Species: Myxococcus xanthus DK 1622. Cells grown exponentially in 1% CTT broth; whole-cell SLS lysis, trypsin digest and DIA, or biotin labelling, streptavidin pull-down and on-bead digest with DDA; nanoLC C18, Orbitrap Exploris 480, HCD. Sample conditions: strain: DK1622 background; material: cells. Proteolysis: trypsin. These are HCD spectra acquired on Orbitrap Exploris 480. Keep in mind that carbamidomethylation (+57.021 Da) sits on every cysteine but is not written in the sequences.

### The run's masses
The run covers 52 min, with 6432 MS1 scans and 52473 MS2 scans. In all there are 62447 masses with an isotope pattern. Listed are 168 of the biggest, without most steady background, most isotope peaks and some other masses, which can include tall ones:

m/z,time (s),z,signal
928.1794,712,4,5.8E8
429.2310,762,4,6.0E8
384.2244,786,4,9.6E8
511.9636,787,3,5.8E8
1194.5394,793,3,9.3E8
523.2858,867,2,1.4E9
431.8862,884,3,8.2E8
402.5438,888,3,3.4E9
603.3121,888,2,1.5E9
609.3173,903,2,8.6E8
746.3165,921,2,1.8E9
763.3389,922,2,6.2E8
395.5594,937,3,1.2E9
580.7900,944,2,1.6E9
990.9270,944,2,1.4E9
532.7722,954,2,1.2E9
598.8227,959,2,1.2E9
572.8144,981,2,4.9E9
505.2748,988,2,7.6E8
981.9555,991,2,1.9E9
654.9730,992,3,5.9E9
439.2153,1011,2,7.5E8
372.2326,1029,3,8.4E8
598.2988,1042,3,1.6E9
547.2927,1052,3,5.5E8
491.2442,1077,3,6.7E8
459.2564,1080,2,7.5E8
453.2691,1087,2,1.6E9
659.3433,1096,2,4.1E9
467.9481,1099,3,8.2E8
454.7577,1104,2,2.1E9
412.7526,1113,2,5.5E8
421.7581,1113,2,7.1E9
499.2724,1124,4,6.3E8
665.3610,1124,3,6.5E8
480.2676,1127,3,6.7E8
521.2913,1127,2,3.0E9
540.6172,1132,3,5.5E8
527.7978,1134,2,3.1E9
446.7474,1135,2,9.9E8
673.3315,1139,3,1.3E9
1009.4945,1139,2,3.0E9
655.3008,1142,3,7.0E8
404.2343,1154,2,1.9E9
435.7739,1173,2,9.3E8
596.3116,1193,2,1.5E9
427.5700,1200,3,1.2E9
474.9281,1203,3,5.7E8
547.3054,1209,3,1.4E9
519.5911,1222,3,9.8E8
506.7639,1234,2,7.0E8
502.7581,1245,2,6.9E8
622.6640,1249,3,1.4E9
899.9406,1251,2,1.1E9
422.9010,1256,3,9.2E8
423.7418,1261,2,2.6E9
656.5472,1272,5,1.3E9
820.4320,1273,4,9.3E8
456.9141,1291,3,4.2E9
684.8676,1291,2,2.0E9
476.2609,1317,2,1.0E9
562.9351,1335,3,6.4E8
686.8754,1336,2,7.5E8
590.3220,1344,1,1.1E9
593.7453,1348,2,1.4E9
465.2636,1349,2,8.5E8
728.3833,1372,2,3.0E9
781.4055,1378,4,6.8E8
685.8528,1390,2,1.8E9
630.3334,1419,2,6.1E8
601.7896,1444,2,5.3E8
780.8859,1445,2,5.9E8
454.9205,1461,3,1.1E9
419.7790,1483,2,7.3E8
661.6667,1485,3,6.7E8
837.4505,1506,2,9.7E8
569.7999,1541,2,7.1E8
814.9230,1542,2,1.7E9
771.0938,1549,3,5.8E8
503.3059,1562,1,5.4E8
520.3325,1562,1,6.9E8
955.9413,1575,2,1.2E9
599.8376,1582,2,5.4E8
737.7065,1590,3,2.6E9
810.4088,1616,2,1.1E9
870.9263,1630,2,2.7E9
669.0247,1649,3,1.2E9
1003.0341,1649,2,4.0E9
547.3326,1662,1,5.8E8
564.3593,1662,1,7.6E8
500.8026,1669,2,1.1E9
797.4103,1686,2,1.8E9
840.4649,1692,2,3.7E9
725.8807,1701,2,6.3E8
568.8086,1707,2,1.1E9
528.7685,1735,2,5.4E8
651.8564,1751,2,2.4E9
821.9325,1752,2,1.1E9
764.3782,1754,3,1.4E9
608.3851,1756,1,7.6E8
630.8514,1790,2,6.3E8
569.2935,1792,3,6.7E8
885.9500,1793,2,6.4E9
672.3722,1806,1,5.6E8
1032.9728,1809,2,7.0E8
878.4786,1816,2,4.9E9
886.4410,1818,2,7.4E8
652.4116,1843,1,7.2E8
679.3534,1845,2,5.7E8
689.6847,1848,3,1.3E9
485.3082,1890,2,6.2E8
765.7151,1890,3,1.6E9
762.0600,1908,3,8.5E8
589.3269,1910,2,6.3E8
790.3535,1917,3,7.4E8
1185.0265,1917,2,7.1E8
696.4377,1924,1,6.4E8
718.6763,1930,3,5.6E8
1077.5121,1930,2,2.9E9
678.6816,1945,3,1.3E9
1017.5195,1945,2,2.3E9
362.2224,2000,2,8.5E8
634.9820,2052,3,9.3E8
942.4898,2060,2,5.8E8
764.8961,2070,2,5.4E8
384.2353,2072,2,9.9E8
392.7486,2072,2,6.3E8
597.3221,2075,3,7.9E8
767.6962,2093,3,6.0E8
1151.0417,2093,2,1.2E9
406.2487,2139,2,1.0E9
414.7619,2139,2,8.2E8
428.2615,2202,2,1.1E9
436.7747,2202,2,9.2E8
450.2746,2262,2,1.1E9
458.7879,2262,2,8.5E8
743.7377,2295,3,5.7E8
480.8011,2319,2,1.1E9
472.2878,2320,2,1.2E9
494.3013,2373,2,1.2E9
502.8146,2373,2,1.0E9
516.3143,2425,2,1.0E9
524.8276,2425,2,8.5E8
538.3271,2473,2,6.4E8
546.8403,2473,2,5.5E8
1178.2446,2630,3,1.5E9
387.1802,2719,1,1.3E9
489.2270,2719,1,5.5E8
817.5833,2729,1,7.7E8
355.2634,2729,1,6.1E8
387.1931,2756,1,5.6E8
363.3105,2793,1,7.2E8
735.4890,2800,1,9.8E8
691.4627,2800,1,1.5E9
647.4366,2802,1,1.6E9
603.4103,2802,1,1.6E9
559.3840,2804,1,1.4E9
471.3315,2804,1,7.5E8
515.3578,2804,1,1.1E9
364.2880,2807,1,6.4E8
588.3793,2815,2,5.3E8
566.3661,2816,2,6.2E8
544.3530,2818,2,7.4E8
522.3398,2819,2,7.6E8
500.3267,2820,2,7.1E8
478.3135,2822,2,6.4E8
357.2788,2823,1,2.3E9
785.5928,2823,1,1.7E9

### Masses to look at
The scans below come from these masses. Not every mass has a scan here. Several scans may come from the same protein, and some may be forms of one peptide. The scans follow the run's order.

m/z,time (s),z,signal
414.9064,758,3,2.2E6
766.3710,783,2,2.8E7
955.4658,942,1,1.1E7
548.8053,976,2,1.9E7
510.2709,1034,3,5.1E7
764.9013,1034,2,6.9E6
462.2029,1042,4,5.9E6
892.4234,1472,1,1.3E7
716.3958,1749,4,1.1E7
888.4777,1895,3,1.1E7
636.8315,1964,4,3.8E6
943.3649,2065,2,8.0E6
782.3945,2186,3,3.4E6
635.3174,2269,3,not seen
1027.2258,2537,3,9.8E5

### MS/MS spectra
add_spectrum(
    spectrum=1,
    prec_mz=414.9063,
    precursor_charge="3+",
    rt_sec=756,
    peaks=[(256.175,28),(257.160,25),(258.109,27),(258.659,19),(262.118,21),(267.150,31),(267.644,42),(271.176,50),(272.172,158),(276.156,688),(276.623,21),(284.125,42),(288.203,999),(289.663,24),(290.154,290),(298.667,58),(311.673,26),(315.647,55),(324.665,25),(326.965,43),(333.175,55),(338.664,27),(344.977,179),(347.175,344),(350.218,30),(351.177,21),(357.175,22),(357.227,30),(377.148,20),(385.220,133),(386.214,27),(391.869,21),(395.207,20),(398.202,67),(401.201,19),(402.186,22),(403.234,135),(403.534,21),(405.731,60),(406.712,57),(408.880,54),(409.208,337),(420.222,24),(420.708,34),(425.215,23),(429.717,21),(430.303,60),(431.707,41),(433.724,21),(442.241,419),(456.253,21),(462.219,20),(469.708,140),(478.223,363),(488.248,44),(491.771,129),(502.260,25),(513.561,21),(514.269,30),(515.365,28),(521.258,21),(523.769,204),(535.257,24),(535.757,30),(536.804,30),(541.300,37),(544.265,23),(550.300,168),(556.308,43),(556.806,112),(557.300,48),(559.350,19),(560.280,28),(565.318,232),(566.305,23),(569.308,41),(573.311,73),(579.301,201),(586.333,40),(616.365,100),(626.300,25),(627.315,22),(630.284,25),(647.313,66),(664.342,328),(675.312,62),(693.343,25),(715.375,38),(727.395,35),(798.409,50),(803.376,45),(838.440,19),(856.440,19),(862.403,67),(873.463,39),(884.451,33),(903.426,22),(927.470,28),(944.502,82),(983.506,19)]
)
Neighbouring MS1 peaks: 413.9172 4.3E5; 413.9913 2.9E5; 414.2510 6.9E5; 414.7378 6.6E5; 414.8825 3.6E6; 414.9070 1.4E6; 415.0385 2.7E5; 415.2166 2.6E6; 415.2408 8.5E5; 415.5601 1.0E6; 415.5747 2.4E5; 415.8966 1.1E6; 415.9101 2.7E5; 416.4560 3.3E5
Possible identities:
1. LGKAEQGEALVK 85%
Peak assignments: 430.303 is y4 | 559.350 is y5 | 616.365 is y6 | 873.463 is y8 | 944.502 is y9 | 536.804 is y10++ | 565.318 is y11++ | 884.451 is b9 | 271.176 is y5-H2O++ | 727.395 is y7-NH3 | 856.440 is y8-NH3 | 927.470 is y9-NH3 | 556.308 is y11-H2O++ | 556.806 is y11-NH3++ | 398.202 is b8-H2O++ | 433.724 is b9-H2O++
Probable co-eluting peptide: RVEGHNFDIR/3 at m/z 414.88, with 256.175 is b2 | 288.203 is y2 | 385.220 is b3 | 442.241 is b4 | 550.300 is y4 | 579.301 is b5 | 664.342 is y5 | 693.343 is b6

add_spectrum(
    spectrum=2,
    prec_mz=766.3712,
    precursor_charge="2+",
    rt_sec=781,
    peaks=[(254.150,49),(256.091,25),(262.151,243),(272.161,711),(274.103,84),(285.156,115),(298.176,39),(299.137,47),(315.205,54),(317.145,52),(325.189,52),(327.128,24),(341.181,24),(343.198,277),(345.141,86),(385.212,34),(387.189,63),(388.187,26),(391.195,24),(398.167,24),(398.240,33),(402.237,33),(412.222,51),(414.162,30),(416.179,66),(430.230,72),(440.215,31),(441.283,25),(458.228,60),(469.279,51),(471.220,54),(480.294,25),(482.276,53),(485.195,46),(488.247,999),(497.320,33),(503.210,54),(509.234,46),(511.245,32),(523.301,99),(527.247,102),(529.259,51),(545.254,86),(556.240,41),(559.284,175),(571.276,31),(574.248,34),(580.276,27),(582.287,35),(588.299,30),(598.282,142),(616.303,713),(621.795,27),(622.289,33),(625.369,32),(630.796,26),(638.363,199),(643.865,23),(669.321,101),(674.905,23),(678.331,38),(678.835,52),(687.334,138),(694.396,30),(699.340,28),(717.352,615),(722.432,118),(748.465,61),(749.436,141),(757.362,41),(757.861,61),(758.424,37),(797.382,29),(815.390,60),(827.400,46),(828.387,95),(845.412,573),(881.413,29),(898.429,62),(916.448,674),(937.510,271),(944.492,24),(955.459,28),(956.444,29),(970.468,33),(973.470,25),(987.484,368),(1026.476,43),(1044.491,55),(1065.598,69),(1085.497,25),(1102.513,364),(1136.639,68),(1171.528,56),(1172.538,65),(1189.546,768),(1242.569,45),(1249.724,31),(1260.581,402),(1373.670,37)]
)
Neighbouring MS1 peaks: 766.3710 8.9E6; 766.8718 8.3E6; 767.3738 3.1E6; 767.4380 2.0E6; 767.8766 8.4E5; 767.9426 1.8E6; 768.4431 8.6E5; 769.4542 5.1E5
Possible identities:
1. SALASDAAQTGAPESR 99%
Peak assignments: 262.151 is y2 | 391.195 is y3 | 488.247 is y4 | 559.284 is y5 | 717.352 is y7 | 845.412 is y8 | 987.484 is y10 | 1102.513 is y11 | 1189.546 is y12 | 1260.581 is y13 | 630.796 is y13++ | 1373.670 is y14 | 272.161 is b3 | 343.198 is b4 | 430.230 is b5 | 545.254 is b6 | 687.334 is b8 | 815.390 is b9 | 1044.491 is b12 | 471.220 is y4-NH3 | 699.340 is y7-H2O | 827.400 is y8-H2O | 828.387 is y8-NH3 | 970.468 is y10-NH3 | 1171.528 is y12-H2O | 1242.569 is y13-H2O | 621.795 is y13-H2O++ | 678.331 is y14-H2O++ | 254.150 is b3-H2O | 325.189 is b4-H2O | 412.222 is b5-H2O | 527.247 is b6-H2O | 598.282 is b7-H2O | 669.321 is b8-H2O | 797.382 is b9-H2O | 898.429 is b10-H2O | 1026.476 is b12-H2O | 315.205 is a4 | 402.237 is a5 | 757.362 is precursor-H2O++ | 757.861 is precursor-NH3++ | 256.091 is ASD-H2O internal | 274.103 is ASD internal | 345.141 is ASDA internal | 387.189 is LASD internal | 678.835 is y14-H2O++ isotope | 1172.538 is y12-H2O isotope

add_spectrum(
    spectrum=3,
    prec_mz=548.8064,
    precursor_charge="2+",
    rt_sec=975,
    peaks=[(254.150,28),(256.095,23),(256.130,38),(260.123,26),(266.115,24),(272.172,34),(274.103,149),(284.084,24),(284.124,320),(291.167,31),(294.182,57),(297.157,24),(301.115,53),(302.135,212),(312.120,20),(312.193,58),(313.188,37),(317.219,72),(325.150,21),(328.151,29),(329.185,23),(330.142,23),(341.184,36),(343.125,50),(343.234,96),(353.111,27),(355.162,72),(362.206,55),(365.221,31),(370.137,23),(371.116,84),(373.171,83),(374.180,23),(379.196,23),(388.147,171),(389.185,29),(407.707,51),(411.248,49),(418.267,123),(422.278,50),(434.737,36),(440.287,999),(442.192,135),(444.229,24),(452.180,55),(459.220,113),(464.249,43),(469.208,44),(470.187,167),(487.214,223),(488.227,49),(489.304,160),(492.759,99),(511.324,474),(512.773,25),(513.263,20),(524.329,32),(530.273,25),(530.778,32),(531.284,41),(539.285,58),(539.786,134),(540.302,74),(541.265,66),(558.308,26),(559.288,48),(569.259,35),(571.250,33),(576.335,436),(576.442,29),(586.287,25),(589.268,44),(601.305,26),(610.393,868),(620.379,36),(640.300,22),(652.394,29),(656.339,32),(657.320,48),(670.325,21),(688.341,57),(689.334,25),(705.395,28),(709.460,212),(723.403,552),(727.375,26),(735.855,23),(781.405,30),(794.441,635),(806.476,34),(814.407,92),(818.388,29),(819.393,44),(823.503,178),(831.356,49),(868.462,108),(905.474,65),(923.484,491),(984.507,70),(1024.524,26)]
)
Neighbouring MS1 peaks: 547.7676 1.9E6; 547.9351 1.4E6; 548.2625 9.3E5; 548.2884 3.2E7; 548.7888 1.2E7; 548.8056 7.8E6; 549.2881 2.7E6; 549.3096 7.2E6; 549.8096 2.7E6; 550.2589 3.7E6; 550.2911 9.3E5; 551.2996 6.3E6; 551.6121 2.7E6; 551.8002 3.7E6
Possible identities:
1. SGENVVAPPVK 90%
Peak assignments: 343.234 is y3 | 440.287 is y4 | 511.324 is y5 | 610.393 is y6 | 709.460 is y7 | 823.503 is y8 | 274.103 is b3 | 388.147 is b4 | 487.214 is b5 | 586.287 is b6 | 657.320 is b7 | 422.278 is y4-H2O | 806.476 is y8-NH3 | 256.095 is b3-H2O | 370.137 is b4-H2O | 371.116 is b4-NH3 | 469.208 is b5-H2O | 470.187 is b5-NH3 | 569.259 is b6-NH3 | 640.300 is b7-NH3 | 459.220 is a5 | 294.182 is PPV internal | 301.115 is GEN internal | 313.188 is NVV internal | 365.221 is VAPP internal

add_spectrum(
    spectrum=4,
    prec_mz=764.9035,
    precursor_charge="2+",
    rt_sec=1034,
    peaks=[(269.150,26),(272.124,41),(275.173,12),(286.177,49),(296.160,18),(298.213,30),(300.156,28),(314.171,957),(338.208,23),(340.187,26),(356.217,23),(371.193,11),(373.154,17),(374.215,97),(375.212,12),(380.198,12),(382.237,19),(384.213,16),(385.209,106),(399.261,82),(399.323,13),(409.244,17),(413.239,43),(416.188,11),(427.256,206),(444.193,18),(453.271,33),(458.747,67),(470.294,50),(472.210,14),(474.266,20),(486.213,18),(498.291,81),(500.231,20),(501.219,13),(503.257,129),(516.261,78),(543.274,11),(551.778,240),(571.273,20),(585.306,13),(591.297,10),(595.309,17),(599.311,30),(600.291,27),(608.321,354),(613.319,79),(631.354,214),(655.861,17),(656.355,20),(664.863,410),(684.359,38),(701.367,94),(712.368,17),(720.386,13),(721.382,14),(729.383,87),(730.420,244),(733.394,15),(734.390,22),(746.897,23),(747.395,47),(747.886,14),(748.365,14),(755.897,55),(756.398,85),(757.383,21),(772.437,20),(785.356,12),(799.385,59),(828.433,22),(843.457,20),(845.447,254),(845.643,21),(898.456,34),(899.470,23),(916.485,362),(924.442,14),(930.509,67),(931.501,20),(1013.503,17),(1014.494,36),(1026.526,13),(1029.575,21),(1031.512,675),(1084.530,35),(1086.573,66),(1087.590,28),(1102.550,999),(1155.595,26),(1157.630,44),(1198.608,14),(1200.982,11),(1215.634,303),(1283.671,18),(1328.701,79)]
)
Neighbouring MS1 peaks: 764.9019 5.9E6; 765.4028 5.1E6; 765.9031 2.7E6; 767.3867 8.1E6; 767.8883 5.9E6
Possible identities:
1. AELLADADVKEQAR 99%
Peak assignments: 374.215 is y3 | 503.257 is y4 | 631.354 is y5 | 730.420 is y6 | 845.447 is y7 | 916.485 is y8 | 458.747 is y8++ | 1031.512 is y9 | 516.261 is y9++ | 1102.550 is y10 | 551.778 is y10++ | 1215.634 is y11 | 608.321 is y11++ | 664.863 is y12++ | 729.383 is y13++ | 314.171 is b3 | 427.256 is b4 | 498.291 is b5 | 613.319 is b6 | 684.359 is b7 | 799.385 is b8 | 898.456 is b9 | 1155.595 is b11 | 1013.503 is y9-H2O | 1014.494 is y9-NH3 | 1084.530 is y10-H2O | 1198.608 is y11-NH3 | 599.311 is y11-H2O++ | 655.861 is y12-H2O++ | 656.355 is y12-NH3++ | 296.160 is b3-H2O | 409.244 is b4-H2O | 595.309 is b6-H2O | 286.177 is a3 | 399.261 is a4 | 470.294 is a5 | 755.897 is precursor-H2O++ | 298.213 is LLA internal | 300.156 is LAD internal | 338.208 is ELL-H2O internal | 356.217 is ELL internal | 371.193 is LADA internal | 413.239 is LLAD internal | 756.398 is precursor-H2O++ isotope

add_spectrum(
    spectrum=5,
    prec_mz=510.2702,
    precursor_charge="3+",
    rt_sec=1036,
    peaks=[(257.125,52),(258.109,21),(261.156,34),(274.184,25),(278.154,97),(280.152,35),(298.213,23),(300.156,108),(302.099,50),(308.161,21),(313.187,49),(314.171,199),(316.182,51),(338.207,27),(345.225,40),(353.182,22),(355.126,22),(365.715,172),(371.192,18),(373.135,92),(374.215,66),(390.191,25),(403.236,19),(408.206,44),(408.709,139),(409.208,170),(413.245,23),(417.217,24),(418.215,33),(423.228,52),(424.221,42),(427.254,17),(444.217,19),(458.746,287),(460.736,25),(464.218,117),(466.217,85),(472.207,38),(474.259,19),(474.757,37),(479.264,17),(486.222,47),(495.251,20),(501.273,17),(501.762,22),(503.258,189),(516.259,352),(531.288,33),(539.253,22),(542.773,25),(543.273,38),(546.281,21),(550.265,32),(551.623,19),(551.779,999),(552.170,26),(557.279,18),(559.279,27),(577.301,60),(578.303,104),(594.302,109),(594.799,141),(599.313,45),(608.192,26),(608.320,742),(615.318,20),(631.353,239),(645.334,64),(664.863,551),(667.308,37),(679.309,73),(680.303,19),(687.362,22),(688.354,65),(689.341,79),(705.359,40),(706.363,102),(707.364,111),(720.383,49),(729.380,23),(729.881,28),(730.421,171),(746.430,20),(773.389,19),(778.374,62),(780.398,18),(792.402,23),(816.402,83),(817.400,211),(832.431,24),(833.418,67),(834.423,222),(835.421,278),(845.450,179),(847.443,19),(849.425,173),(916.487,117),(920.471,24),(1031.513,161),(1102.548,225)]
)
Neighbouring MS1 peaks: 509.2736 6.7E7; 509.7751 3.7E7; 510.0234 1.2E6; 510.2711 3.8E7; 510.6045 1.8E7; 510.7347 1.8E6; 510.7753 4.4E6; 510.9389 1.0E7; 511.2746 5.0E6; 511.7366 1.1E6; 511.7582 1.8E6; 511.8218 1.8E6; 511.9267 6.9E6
Same neutral mass as scan 4, in a different charge state and at about the same time. Recurring here: that scan's y8++, y9, y9++, y10, y10++, y11++, y12++ and y13++.
Possible identities:
1. AELLADADVKEQAR 99%
Peak assignments: 374.215 is y3 | 503.258 is y4 | 631.353 is y5 | 316.182 is y5++ | 730.421 is y6 | 365.715 is y6++ | 845.450 is y7 | 423.228 is y7++ | 916.487 is y8 | 458.746 is y8++ | 1031.513 is y9 | 516.259 is y9++ | 1102.548 is y10 | 551.779 is y10++ | 608.320 is y11++ | 664.863 is y12++ | 729.380 is y13++ | 314.171 is b3 | 427.254 is b4 | 578.303 is b11++ | 542.773 is y10-H2O++ | 599.313 is y11-H2O++ | 720.383 is y13-H2O++ | 258.109 is EQ internal | 298.213 is LLA internal | 300.156 is LAD internal | 302.099 is DAD internal | 371.192 is LADA internal | 373.135 is ADAD internal | 729.881 is y13++ isotope
Probable co-eluting peptide: AIQQLGEMK/2 at m/z 509.27, with 278.154 is y2 | 313.187 is b3 | 464.218 is y4 | 577.301 is y5 | 705.359 is y6 | 833.418 is y7

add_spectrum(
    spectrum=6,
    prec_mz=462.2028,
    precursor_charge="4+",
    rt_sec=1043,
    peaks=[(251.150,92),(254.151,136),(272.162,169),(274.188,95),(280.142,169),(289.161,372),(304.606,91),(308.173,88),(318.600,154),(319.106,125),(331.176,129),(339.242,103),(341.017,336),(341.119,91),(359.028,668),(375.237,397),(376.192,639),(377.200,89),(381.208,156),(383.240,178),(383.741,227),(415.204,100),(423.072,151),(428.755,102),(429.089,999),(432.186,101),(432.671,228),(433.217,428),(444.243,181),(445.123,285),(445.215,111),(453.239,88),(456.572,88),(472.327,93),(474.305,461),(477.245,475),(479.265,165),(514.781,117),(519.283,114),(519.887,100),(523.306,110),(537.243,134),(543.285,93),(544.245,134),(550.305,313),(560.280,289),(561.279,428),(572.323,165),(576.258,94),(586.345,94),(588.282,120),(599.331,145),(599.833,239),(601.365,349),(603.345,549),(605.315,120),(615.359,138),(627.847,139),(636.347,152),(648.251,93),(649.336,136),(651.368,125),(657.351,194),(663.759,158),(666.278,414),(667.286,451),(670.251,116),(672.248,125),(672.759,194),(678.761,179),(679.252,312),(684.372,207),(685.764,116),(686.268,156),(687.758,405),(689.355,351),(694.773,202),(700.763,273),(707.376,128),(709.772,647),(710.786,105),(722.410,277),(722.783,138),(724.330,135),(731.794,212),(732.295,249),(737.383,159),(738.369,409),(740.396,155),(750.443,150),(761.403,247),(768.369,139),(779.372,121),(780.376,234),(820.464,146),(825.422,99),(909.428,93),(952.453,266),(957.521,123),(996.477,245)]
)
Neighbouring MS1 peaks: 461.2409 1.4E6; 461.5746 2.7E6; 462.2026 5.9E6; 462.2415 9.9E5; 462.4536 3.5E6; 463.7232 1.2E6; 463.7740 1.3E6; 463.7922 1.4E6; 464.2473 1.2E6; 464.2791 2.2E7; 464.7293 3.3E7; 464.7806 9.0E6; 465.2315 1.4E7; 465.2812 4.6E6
Possible identities: unknown

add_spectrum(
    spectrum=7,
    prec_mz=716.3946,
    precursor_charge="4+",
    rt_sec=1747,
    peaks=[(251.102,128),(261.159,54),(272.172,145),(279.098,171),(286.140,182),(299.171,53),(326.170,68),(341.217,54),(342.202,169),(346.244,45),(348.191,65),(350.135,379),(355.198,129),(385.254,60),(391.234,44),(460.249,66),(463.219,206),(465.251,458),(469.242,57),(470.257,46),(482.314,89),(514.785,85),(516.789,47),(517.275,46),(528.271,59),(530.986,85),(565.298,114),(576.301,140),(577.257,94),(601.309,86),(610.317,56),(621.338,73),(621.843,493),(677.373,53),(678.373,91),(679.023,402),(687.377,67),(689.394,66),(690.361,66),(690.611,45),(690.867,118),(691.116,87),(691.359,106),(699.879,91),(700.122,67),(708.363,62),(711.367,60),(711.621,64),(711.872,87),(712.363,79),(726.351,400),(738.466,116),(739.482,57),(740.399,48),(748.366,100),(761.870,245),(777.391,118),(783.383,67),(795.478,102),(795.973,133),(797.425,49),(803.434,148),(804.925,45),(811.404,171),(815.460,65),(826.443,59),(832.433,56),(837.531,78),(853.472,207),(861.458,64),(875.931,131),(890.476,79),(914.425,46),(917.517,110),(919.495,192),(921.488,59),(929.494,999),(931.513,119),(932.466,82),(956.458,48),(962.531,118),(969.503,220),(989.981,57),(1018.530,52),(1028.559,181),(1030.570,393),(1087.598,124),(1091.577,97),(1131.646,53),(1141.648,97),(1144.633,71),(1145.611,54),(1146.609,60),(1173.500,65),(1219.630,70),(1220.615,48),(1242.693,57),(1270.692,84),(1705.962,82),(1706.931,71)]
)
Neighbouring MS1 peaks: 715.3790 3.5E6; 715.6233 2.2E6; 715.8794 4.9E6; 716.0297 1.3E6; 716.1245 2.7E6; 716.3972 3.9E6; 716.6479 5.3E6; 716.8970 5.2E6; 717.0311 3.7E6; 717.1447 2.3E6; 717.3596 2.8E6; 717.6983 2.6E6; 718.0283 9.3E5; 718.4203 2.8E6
Possible identities:
1. IIDYALNPEKPPQIEIVPDEELKAK 50%
2. IIDYALNPEKPPQLEIVPDEELKAK 50%
The sequence fits with Ile and with Leu.
Peak assignments for the leading candidate: 346.244 is y3 | 832.433 is y7 | 929.494 is y8 | 465.251 is y8++ | 1028.559 is y9 | 514.785 is y9++ | 1141.648 is y10 | 1270.692 is y11 | 1705.962 is y15 | 853.472 is y15++ | 917.517 is y16++ | 1030.570 is y18++ | 687.377 is y18+++ | 1087.598 is y19++ | 342.202 is b3 | 576.301 is b5 | 689.394 is b6 | 803.434 is b7 | 740.399 is b13++ | 861.458 is b15++ | 299.171 is ALN internal | 348.191 is YAL internal | 350.135 is DYA internal | 355.198 is PEK internal | 463.219 is IDYA internal | 469.242 is NPEK internal | 565.298 is PPQIE internal

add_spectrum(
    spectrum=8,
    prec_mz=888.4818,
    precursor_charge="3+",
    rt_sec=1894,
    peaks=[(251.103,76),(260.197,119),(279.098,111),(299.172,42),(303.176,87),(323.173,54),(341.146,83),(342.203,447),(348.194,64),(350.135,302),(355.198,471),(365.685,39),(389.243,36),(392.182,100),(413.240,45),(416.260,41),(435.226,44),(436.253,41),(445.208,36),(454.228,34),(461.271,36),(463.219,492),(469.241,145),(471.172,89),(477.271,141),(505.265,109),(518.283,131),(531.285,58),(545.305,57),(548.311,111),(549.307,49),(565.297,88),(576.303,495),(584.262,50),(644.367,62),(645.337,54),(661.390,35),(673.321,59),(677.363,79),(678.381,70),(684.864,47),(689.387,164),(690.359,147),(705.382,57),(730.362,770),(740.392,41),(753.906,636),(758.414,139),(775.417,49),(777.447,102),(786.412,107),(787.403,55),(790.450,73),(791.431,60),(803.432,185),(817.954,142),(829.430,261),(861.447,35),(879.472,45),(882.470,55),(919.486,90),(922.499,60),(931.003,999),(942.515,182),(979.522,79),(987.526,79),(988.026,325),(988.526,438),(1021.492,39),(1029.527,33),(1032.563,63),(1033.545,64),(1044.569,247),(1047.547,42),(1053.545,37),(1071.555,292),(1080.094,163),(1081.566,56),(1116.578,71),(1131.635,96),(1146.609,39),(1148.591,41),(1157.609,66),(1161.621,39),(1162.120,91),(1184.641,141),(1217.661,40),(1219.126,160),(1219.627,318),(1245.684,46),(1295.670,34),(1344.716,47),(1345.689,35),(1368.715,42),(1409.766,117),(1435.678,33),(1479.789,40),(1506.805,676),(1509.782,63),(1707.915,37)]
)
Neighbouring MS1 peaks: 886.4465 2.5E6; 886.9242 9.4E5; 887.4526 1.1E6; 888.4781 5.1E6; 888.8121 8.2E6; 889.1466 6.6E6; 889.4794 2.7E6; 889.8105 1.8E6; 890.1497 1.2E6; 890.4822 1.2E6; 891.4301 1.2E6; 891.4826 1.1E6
Possible identities:
1. IIDYALNPEKPPQIEIVPDEELK 50%
2. IIDYALNPEKPPQLEIVPDEELK 50%
The sequence fits with Ile and with Leu.
Peak assignments for the leading candidate: 260.197 is y2 | 389.243 is y3 | 518.283 is y4 | 730.362 is y6 | 365.685 is y6++ | 829.430 is y7 | 942.515 is y8 | 1071.555 is y9 | 1184.641 is y10 | 1409.766 is y12 | 705.382 is y12++ | 1506.805 is y13 | 753.906 is y13++ | 817.954 is y14++ | 882.470 is y15++ | 931.003 is y16++ | 988.026 is y17++ | 1044.569 is y18++ | 1080.094 is y19++ | 1161.621 is y20++ | 1219.126 is y21++ | 342.203 is b3 | 505.265 is b4 | 576.303 is b5 | 689.387 is b6 | 803.432 is b7 | 1029.527 is b9 | 1157.609 is b10 | 1479.789 is b13 | 740.392 is b13++ | 1053.545 is y9-H2O | 1295.670 is y11-NH3 | 922.499 is y16-NH3++ | 786.412 is b7-NH3 | 477.271 is a4 | 548.311 is a5 | 661.390 is a6 | 251.103 is DY-CO internal | 279.098 is DY internal | 299.172 is ALN internal | 323.173 is PPQ internal | 341.146 is NPE internal | 348.194 is YAL internal | 350.135 is DYA internal | 355.198 is PEK internal | 392.182 is IDY internal | 436.253 is PPQI internal | 454.228 is LNPE internal | 463.219 is IDYA internal | 469.241 is NPEK internal | 471.172 is PDEE internal | 549.307 is PEKPP internal | 565.297 is PPQIE internal | 677.363 is PEKPPQ internal | 678.381 is PPQIEI internal | 988.526 is y17++ isotope | 1162.120 is y20++ isotope | 1219.627 is y21++ isotope

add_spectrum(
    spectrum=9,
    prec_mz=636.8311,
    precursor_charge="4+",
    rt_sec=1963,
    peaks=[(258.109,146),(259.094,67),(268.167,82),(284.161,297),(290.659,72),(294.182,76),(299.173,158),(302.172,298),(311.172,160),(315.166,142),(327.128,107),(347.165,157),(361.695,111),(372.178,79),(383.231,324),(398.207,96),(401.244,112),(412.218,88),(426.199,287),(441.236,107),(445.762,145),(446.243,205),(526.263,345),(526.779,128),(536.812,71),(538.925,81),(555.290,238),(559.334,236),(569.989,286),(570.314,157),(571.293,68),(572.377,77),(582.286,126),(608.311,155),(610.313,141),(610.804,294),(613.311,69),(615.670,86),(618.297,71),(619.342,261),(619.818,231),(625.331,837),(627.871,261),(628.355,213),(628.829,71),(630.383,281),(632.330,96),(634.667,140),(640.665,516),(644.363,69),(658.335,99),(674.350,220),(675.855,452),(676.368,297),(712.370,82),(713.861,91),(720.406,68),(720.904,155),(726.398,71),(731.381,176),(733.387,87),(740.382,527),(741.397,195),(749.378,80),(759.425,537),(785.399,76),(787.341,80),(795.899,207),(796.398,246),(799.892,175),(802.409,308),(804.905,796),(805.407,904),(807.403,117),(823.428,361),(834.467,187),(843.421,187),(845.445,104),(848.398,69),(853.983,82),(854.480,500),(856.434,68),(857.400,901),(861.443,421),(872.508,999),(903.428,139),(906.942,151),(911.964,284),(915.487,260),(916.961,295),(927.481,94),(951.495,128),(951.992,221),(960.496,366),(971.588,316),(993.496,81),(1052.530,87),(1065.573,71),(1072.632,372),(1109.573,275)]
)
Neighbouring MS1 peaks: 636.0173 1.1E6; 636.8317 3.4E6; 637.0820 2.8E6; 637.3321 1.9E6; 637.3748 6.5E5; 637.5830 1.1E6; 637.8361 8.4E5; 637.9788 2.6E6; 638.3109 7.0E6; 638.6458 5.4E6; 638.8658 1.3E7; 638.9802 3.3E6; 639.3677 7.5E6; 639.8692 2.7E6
Possible identities:
1. AKDPNVPTIEELQGHLQDIVDGR 99%
Peak assignments: 347.165 is y3 | 446.243 is y4 | 674.350 is y6 | 802.409 is y7 | 915.487 is y8 | 1052.530 is y9 | 526.779 is y9++ | 1109.573 is y10 | 555.290 is y10++ | 675.855 is y12++ | 740.382 is y13++ | 804.905 is y14++ | 861.443 is y15++ | 911.964 is y16++ | 608.311 is y16+++ | 960.496 is y17++ | 640.665 is y17+++ | 315.166 is b3 | 412.218 is b4 | 526.263 is b5 | 625.331 is b6 | 361.695 is b7++ | 823.428 is b8 | 1065.573 is b10 | 993.496 is b18++ | 733.387 is b20+++ | 610.313 is y11-H2O++ | 610.804 is y11-NH3++ | 731.381 is y13-H2O++ | 795.899 is y14-H2O++ | 796.398 is y14-NH3++ | 951.495 is y17-H2O++ | 951.992 is y17-NH3++ | 805.407 is b8-H2O | 927.481 is b17-NH3++ | 632.330 is precursor-H2O++++ | 259.094 is EE internal | 299.173 is LQG internal | 311.172 is PNV internal | 327.128 is DPN internal | 372.178 is IEE internal | 426.199 is DPNV internal | 441.236 is PTIE internal

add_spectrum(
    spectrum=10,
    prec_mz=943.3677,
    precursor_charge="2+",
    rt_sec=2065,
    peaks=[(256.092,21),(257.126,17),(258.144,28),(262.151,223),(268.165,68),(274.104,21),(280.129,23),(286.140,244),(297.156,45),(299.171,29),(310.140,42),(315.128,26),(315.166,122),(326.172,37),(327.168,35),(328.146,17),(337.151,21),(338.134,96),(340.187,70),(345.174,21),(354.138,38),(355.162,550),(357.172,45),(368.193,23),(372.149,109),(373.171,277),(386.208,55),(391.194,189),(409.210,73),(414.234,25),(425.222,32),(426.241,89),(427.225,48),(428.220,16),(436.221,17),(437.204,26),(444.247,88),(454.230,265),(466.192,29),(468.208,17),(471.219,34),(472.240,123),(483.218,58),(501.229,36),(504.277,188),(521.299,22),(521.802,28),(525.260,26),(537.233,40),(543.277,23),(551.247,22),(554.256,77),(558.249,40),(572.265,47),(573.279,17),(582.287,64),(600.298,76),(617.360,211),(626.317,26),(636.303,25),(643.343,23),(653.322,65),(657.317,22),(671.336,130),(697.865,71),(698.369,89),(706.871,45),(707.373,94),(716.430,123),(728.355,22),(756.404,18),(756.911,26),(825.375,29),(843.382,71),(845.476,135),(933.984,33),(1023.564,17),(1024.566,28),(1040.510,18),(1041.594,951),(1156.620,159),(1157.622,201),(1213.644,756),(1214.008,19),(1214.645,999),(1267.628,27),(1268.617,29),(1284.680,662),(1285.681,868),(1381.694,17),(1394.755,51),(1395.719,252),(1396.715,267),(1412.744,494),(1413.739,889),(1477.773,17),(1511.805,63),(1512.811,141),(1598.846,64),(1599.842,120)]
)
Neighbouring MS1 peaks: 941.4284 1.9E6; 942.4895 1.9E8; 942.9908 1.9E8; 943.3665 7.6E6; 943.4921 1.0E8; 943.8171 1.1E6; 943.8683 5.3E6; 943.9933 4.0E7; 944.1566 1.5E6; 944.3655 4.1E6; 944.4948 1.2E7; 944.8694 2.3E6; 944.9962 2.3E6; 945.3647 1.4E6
Possible identities: unknown
Part of the spectrum fits: GEVSVQAGDPVEVLLESR/2 at m/z 942.49, with 262.151 is y2 | 286.140 is b3 | 373.171 is b4 | 391.194 is y3 | 472.240 is b5 | 504.277 is y4 | 600.298 is b6 | 617.360 is y5 | 671.336 is b7 | 716.430 is y6 | 728.355 is b8 | 843.382 is b9 | 845.476 is y7 | 1041.594 is y9 | 1156.620 is y10 | 1213.644 is y11 | 1284.680 is y12 | 1412.744 is y13 | 1511.805 is y14 | 1598.846 is y15

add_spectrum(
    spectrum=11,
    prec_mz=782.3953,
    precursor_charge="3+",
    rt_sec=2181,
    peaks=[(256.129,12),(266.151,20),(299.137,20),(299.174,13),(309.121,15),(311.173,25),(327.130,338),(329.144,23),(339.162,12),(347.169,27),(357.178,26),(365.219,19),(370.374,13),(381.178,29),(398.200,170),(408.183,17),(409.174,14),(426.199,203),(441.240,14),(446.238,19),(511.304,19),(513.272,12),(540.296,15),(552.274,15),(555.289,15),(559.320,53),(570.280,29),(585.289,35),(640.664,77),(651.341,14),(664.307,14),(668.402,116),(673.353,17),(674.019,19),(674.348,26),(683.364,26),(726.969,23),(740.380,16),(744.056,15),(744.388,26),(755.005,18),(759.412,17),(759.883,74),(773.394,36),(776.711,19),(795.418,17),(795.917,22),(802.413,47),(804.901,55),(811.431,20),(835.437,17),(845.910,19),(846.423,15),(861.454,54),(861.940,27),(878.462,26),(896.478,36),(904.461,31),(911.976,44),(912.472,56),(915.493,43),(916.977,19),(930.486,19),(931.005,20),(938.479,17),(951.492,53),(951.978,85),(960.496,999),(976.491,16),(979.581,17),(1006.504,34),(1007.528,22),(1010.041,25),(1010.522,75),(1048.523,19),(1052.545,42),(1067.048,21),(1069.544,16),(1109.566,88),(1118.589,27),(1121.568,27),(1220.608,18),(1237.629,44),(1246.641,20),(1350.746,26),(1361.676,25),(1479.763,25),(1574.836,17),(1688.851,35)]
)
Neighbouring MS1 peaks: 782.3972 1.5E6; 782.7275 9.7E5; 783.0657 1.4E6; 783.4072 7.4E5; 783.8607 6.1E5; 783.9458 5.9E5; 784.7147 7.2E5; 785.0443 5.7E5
Compared with scan 9, the neutral mass is about 199.13 Da lighter. The peaks in common include scan 9's y9, y10, y10++, y13++, y14++, y15++, y16++ and y17++. Shifted by that mass: scan 9's b5 to 327.130 (b3 here), b6 to 426.199 (b4 here).
Possible identities:
1. DPNVPTIEELQGHLQDIVDGR 99%
Peak assignments: 347.169 is y3 | 446.238 is y4 | 559.320 is y5 | 674.348 is y6 | 802.413 is y7 | 915.493 is y8 | 1052.545 is y9 | 1109.566 is y10 | 555.289 is y10++ | 1237.629 is y11 | 1479.763 is y13 | 740.380 is y13++ | 804.901 is y14++ | 861.454 is y15++ | 911.976 is y16++ | 960.496 is y17++ | 1010.041 is y18++ | 1067.048 is y19++ | 744.056 is y20+++ | 327.130 is b3 | 426.199 is b4 | 1220.608 is y11-NH3 | 951.492 is y17-H2O++ | 951.978 is y17-NH3++ | 309.121 is b3-H2O | 408.183 is b4-H2O | 409.174 is b4-NH3 | 1048.523 is b19-H2O++ | 299.137 is a3 | 776.711 is precursor-NH3+++ | 299.174 is LQG internal | 311.173 is PNV internal | 357.178 is LQD internal | 570.280 is PTIEE internal | 683.364 is PTIEEL internal | 744.388 is y20+++ isotope | 912.472 is y16++ isotope

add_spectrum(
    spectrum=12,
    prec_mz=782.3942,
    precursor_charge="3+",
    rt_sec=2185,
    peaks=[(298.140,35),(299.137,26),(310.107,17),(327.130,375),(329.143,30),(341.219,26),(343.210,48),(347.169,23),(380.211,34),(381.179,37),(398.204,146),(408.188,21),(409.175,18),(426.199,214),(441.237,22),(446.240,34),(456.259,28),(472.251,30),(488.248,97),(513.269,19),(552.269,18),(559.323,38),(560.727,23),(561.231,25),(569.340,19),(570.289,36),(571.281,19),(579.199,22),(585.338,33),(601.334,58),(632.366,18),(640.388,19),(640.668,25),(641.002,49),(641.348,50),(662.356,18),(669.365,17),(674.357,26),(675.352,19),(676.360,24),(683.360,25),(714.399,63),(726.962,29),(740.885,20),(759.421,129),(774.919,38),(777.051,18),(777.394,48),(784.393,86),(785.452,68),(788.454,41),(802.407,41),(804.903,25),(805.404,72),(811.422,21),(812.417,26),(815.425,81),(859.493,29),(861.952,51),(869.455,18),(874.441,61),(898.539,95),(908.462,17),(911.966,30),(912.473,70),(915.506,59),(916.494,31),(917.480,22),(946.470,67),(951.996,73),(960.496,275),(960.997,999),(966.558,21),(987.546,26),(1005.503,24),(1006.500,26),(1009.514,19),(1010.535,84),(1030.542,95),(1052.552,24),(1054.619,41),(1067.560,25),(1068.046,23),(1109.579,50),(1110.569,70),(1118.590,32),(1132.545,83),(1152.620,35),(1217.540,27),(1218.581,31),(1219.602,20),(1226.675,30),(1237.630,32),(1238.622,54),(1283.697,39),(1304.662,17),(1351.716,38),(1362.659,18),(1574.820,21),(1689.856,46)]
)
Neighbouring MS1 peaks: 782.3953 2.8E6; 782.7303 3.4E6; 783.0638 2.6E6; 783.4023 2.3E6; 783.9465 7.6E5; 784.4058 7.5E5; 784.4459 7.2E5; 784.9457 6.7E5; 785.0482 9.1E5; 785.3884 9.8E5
The same precursor as scan 11 and at about the same time. The peaks in common include scan 11's y7, y8, y9, y10, y11, y14++, y16++ and y17++.
Possible identities:
1. DPNVPTIEELQGHLQDIVDGR 99%
Peak assignments: 347.169 is y3 | 446.240 is y4 | 559.323 is y5 | 674.357 is y6 | 802.407 is y7 | 915.506 is y8 | 1052.552 is y9 | 1109.579 is y10 | 1237.630 is y11 | 804.903 is y14++ | 911.966 is y16++ | 960.496 is y17++ | 327.130 is b3 | 426.199 is b4 | 784.393 is y7-H2O | 951.996 is y17-NH3++ | 310.107 is b3-NH3 | 408.188 is b4-H2O | 409.175 is b4-NH3 | 1219.602 is b11-NH3 | 299.137 is a3 | 398.204 is a4 | 441.237 is PTIE internal | 683.360 is PTIEEL internal

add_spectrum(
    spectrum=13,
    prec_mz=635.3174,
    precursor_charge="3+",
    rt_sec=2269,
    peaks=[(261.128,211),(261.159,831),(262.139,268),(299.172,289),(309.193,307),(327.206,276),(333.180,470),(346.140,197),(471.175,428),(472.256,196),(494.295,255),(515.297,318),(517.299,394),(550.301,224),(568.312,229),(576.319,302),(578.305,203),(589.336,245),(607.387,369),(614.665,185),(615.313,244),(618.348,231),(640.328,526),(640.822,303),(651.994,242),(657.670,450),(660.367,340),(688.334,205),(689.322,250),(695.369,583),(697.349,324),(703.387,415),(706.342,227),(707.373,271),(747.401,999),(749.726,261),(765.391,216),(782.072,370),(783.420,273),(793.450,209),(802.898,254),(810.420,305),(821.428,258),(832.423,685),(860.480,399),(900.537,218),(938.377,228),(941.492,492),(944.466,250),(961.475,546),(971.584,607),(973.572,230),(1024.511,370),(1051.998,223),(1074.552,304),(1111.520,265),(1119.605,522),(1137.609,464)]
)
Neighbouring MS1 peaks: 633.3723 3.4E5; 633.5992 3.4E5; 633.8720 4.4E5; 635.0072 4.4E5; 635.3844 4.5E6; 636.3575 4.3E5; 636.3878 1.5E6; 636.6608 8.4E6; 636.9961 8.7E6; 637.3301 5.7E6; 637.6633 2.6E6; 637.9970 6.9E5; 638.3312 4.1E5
Possible identities: no peptide assigned
Part of the spectrum fits: ESYLNVPQLLSAAEITR/3 at m/z 635.34, with 660.367 is y6 | 706.342 is b6 | 747.401 is y7 | 860.480 is y8 | 973.572 is y9

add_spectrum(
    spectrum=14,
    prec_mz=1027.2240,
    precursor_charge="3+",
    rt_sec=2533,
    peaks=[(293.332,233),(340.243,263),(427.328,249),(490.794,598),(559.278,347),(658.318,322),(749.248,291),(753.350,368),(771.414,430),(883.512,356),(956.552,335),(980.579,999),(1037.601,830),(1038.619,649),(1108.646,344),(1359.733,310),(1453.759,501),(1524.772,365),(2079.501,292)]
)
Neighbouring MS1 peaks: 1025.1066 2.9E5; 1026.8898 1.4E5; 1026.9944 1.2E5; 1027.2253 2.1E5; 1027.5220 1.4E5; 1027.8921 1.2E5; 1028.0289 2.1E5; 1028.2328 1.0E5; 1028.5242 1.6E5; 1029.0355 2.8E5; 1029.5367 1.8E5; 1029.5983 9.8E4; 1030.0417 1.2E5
Possible identities:
1. ALSSEAIVALGTSQLLASEEAGPPGVLEQLK selected as M+1 90%
Peak assignments: 883.512 is y8 | 980.579 is y9 | 490.794 is y9++ | 1037.601 is y10 | 1108.646 is y11 | 1453.759 is y14 | 1524.772 is y15 | 559.278 is b6 | 771.414 is b8

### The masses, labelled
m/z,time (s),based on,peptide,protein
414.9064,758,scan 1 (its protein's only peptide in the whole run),LGKAEQGEALVK,"Hemin ABC transporter, periplasmic hemin-binding protein (Q1DCP7) (rests on one peptide)"
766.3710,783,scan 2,SALASDAAQTGAPESR,Uncharacterized protein (Q1D3Q2)
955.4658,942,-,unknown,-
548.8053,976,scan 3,SGENVVAPPVK,Uncharacterized protein (Q1D3Q2)
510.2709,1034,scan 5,AELLADADVKEQAR,Uncharacterized protein (Q1D3Q2)
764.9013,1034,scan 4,AELLADADVKEQAR,Uncharacterized protein (Q1D3Q2)
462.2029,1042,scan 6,unknown,-
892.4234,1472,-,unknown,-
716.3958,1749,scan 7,IIDYALNPEKPPQIEIVPDEELKAK (I or L uncertain),Uncharacterized protein (Q1D3Q2)
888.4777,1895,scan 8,IIDYALNPEKPPQIEIVPDEELK (I or L uncertain),Uncharacterized protein (Q1D3Q2)
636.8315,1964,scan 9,AKDPNVPTIEELQGHLQDIVDGR,Uncharacterized protein (Q1D3Q2)
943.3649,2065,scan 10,unknown,-
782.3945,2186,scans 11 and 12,DPNVPTIEELQGHLQDIVDGR,Uncharacterized protein (Q1D3Q2)
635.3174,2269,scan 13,unknown,-
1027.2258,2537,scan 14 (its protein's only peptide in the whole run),ALSSEAIVALGTSQLLASEEAGPPGVLEQLK selected as M+1,"Hemin ABC transporter, periplasmic hemin-binding protein (Q1DCP7) (rests on one peptide)"

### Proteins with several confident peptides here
- Scans 1 and 14: 2 peptides of Hemin ABC transporter, periplasmic hemin-binding protein (MXAN_1319, Q1DCP7). These scans cover residues 87-117 and 146-157 of its 300 residues.
- Scans 2, 3, 4, 5, 7, 8, 9, 11 and 12: 7 peptides of Uncharacterized protein (MXAN_4553, Q1D3Q2). These scans cover residues 18-28, 39-52, 65-110 and 133-148 of its 169 residues.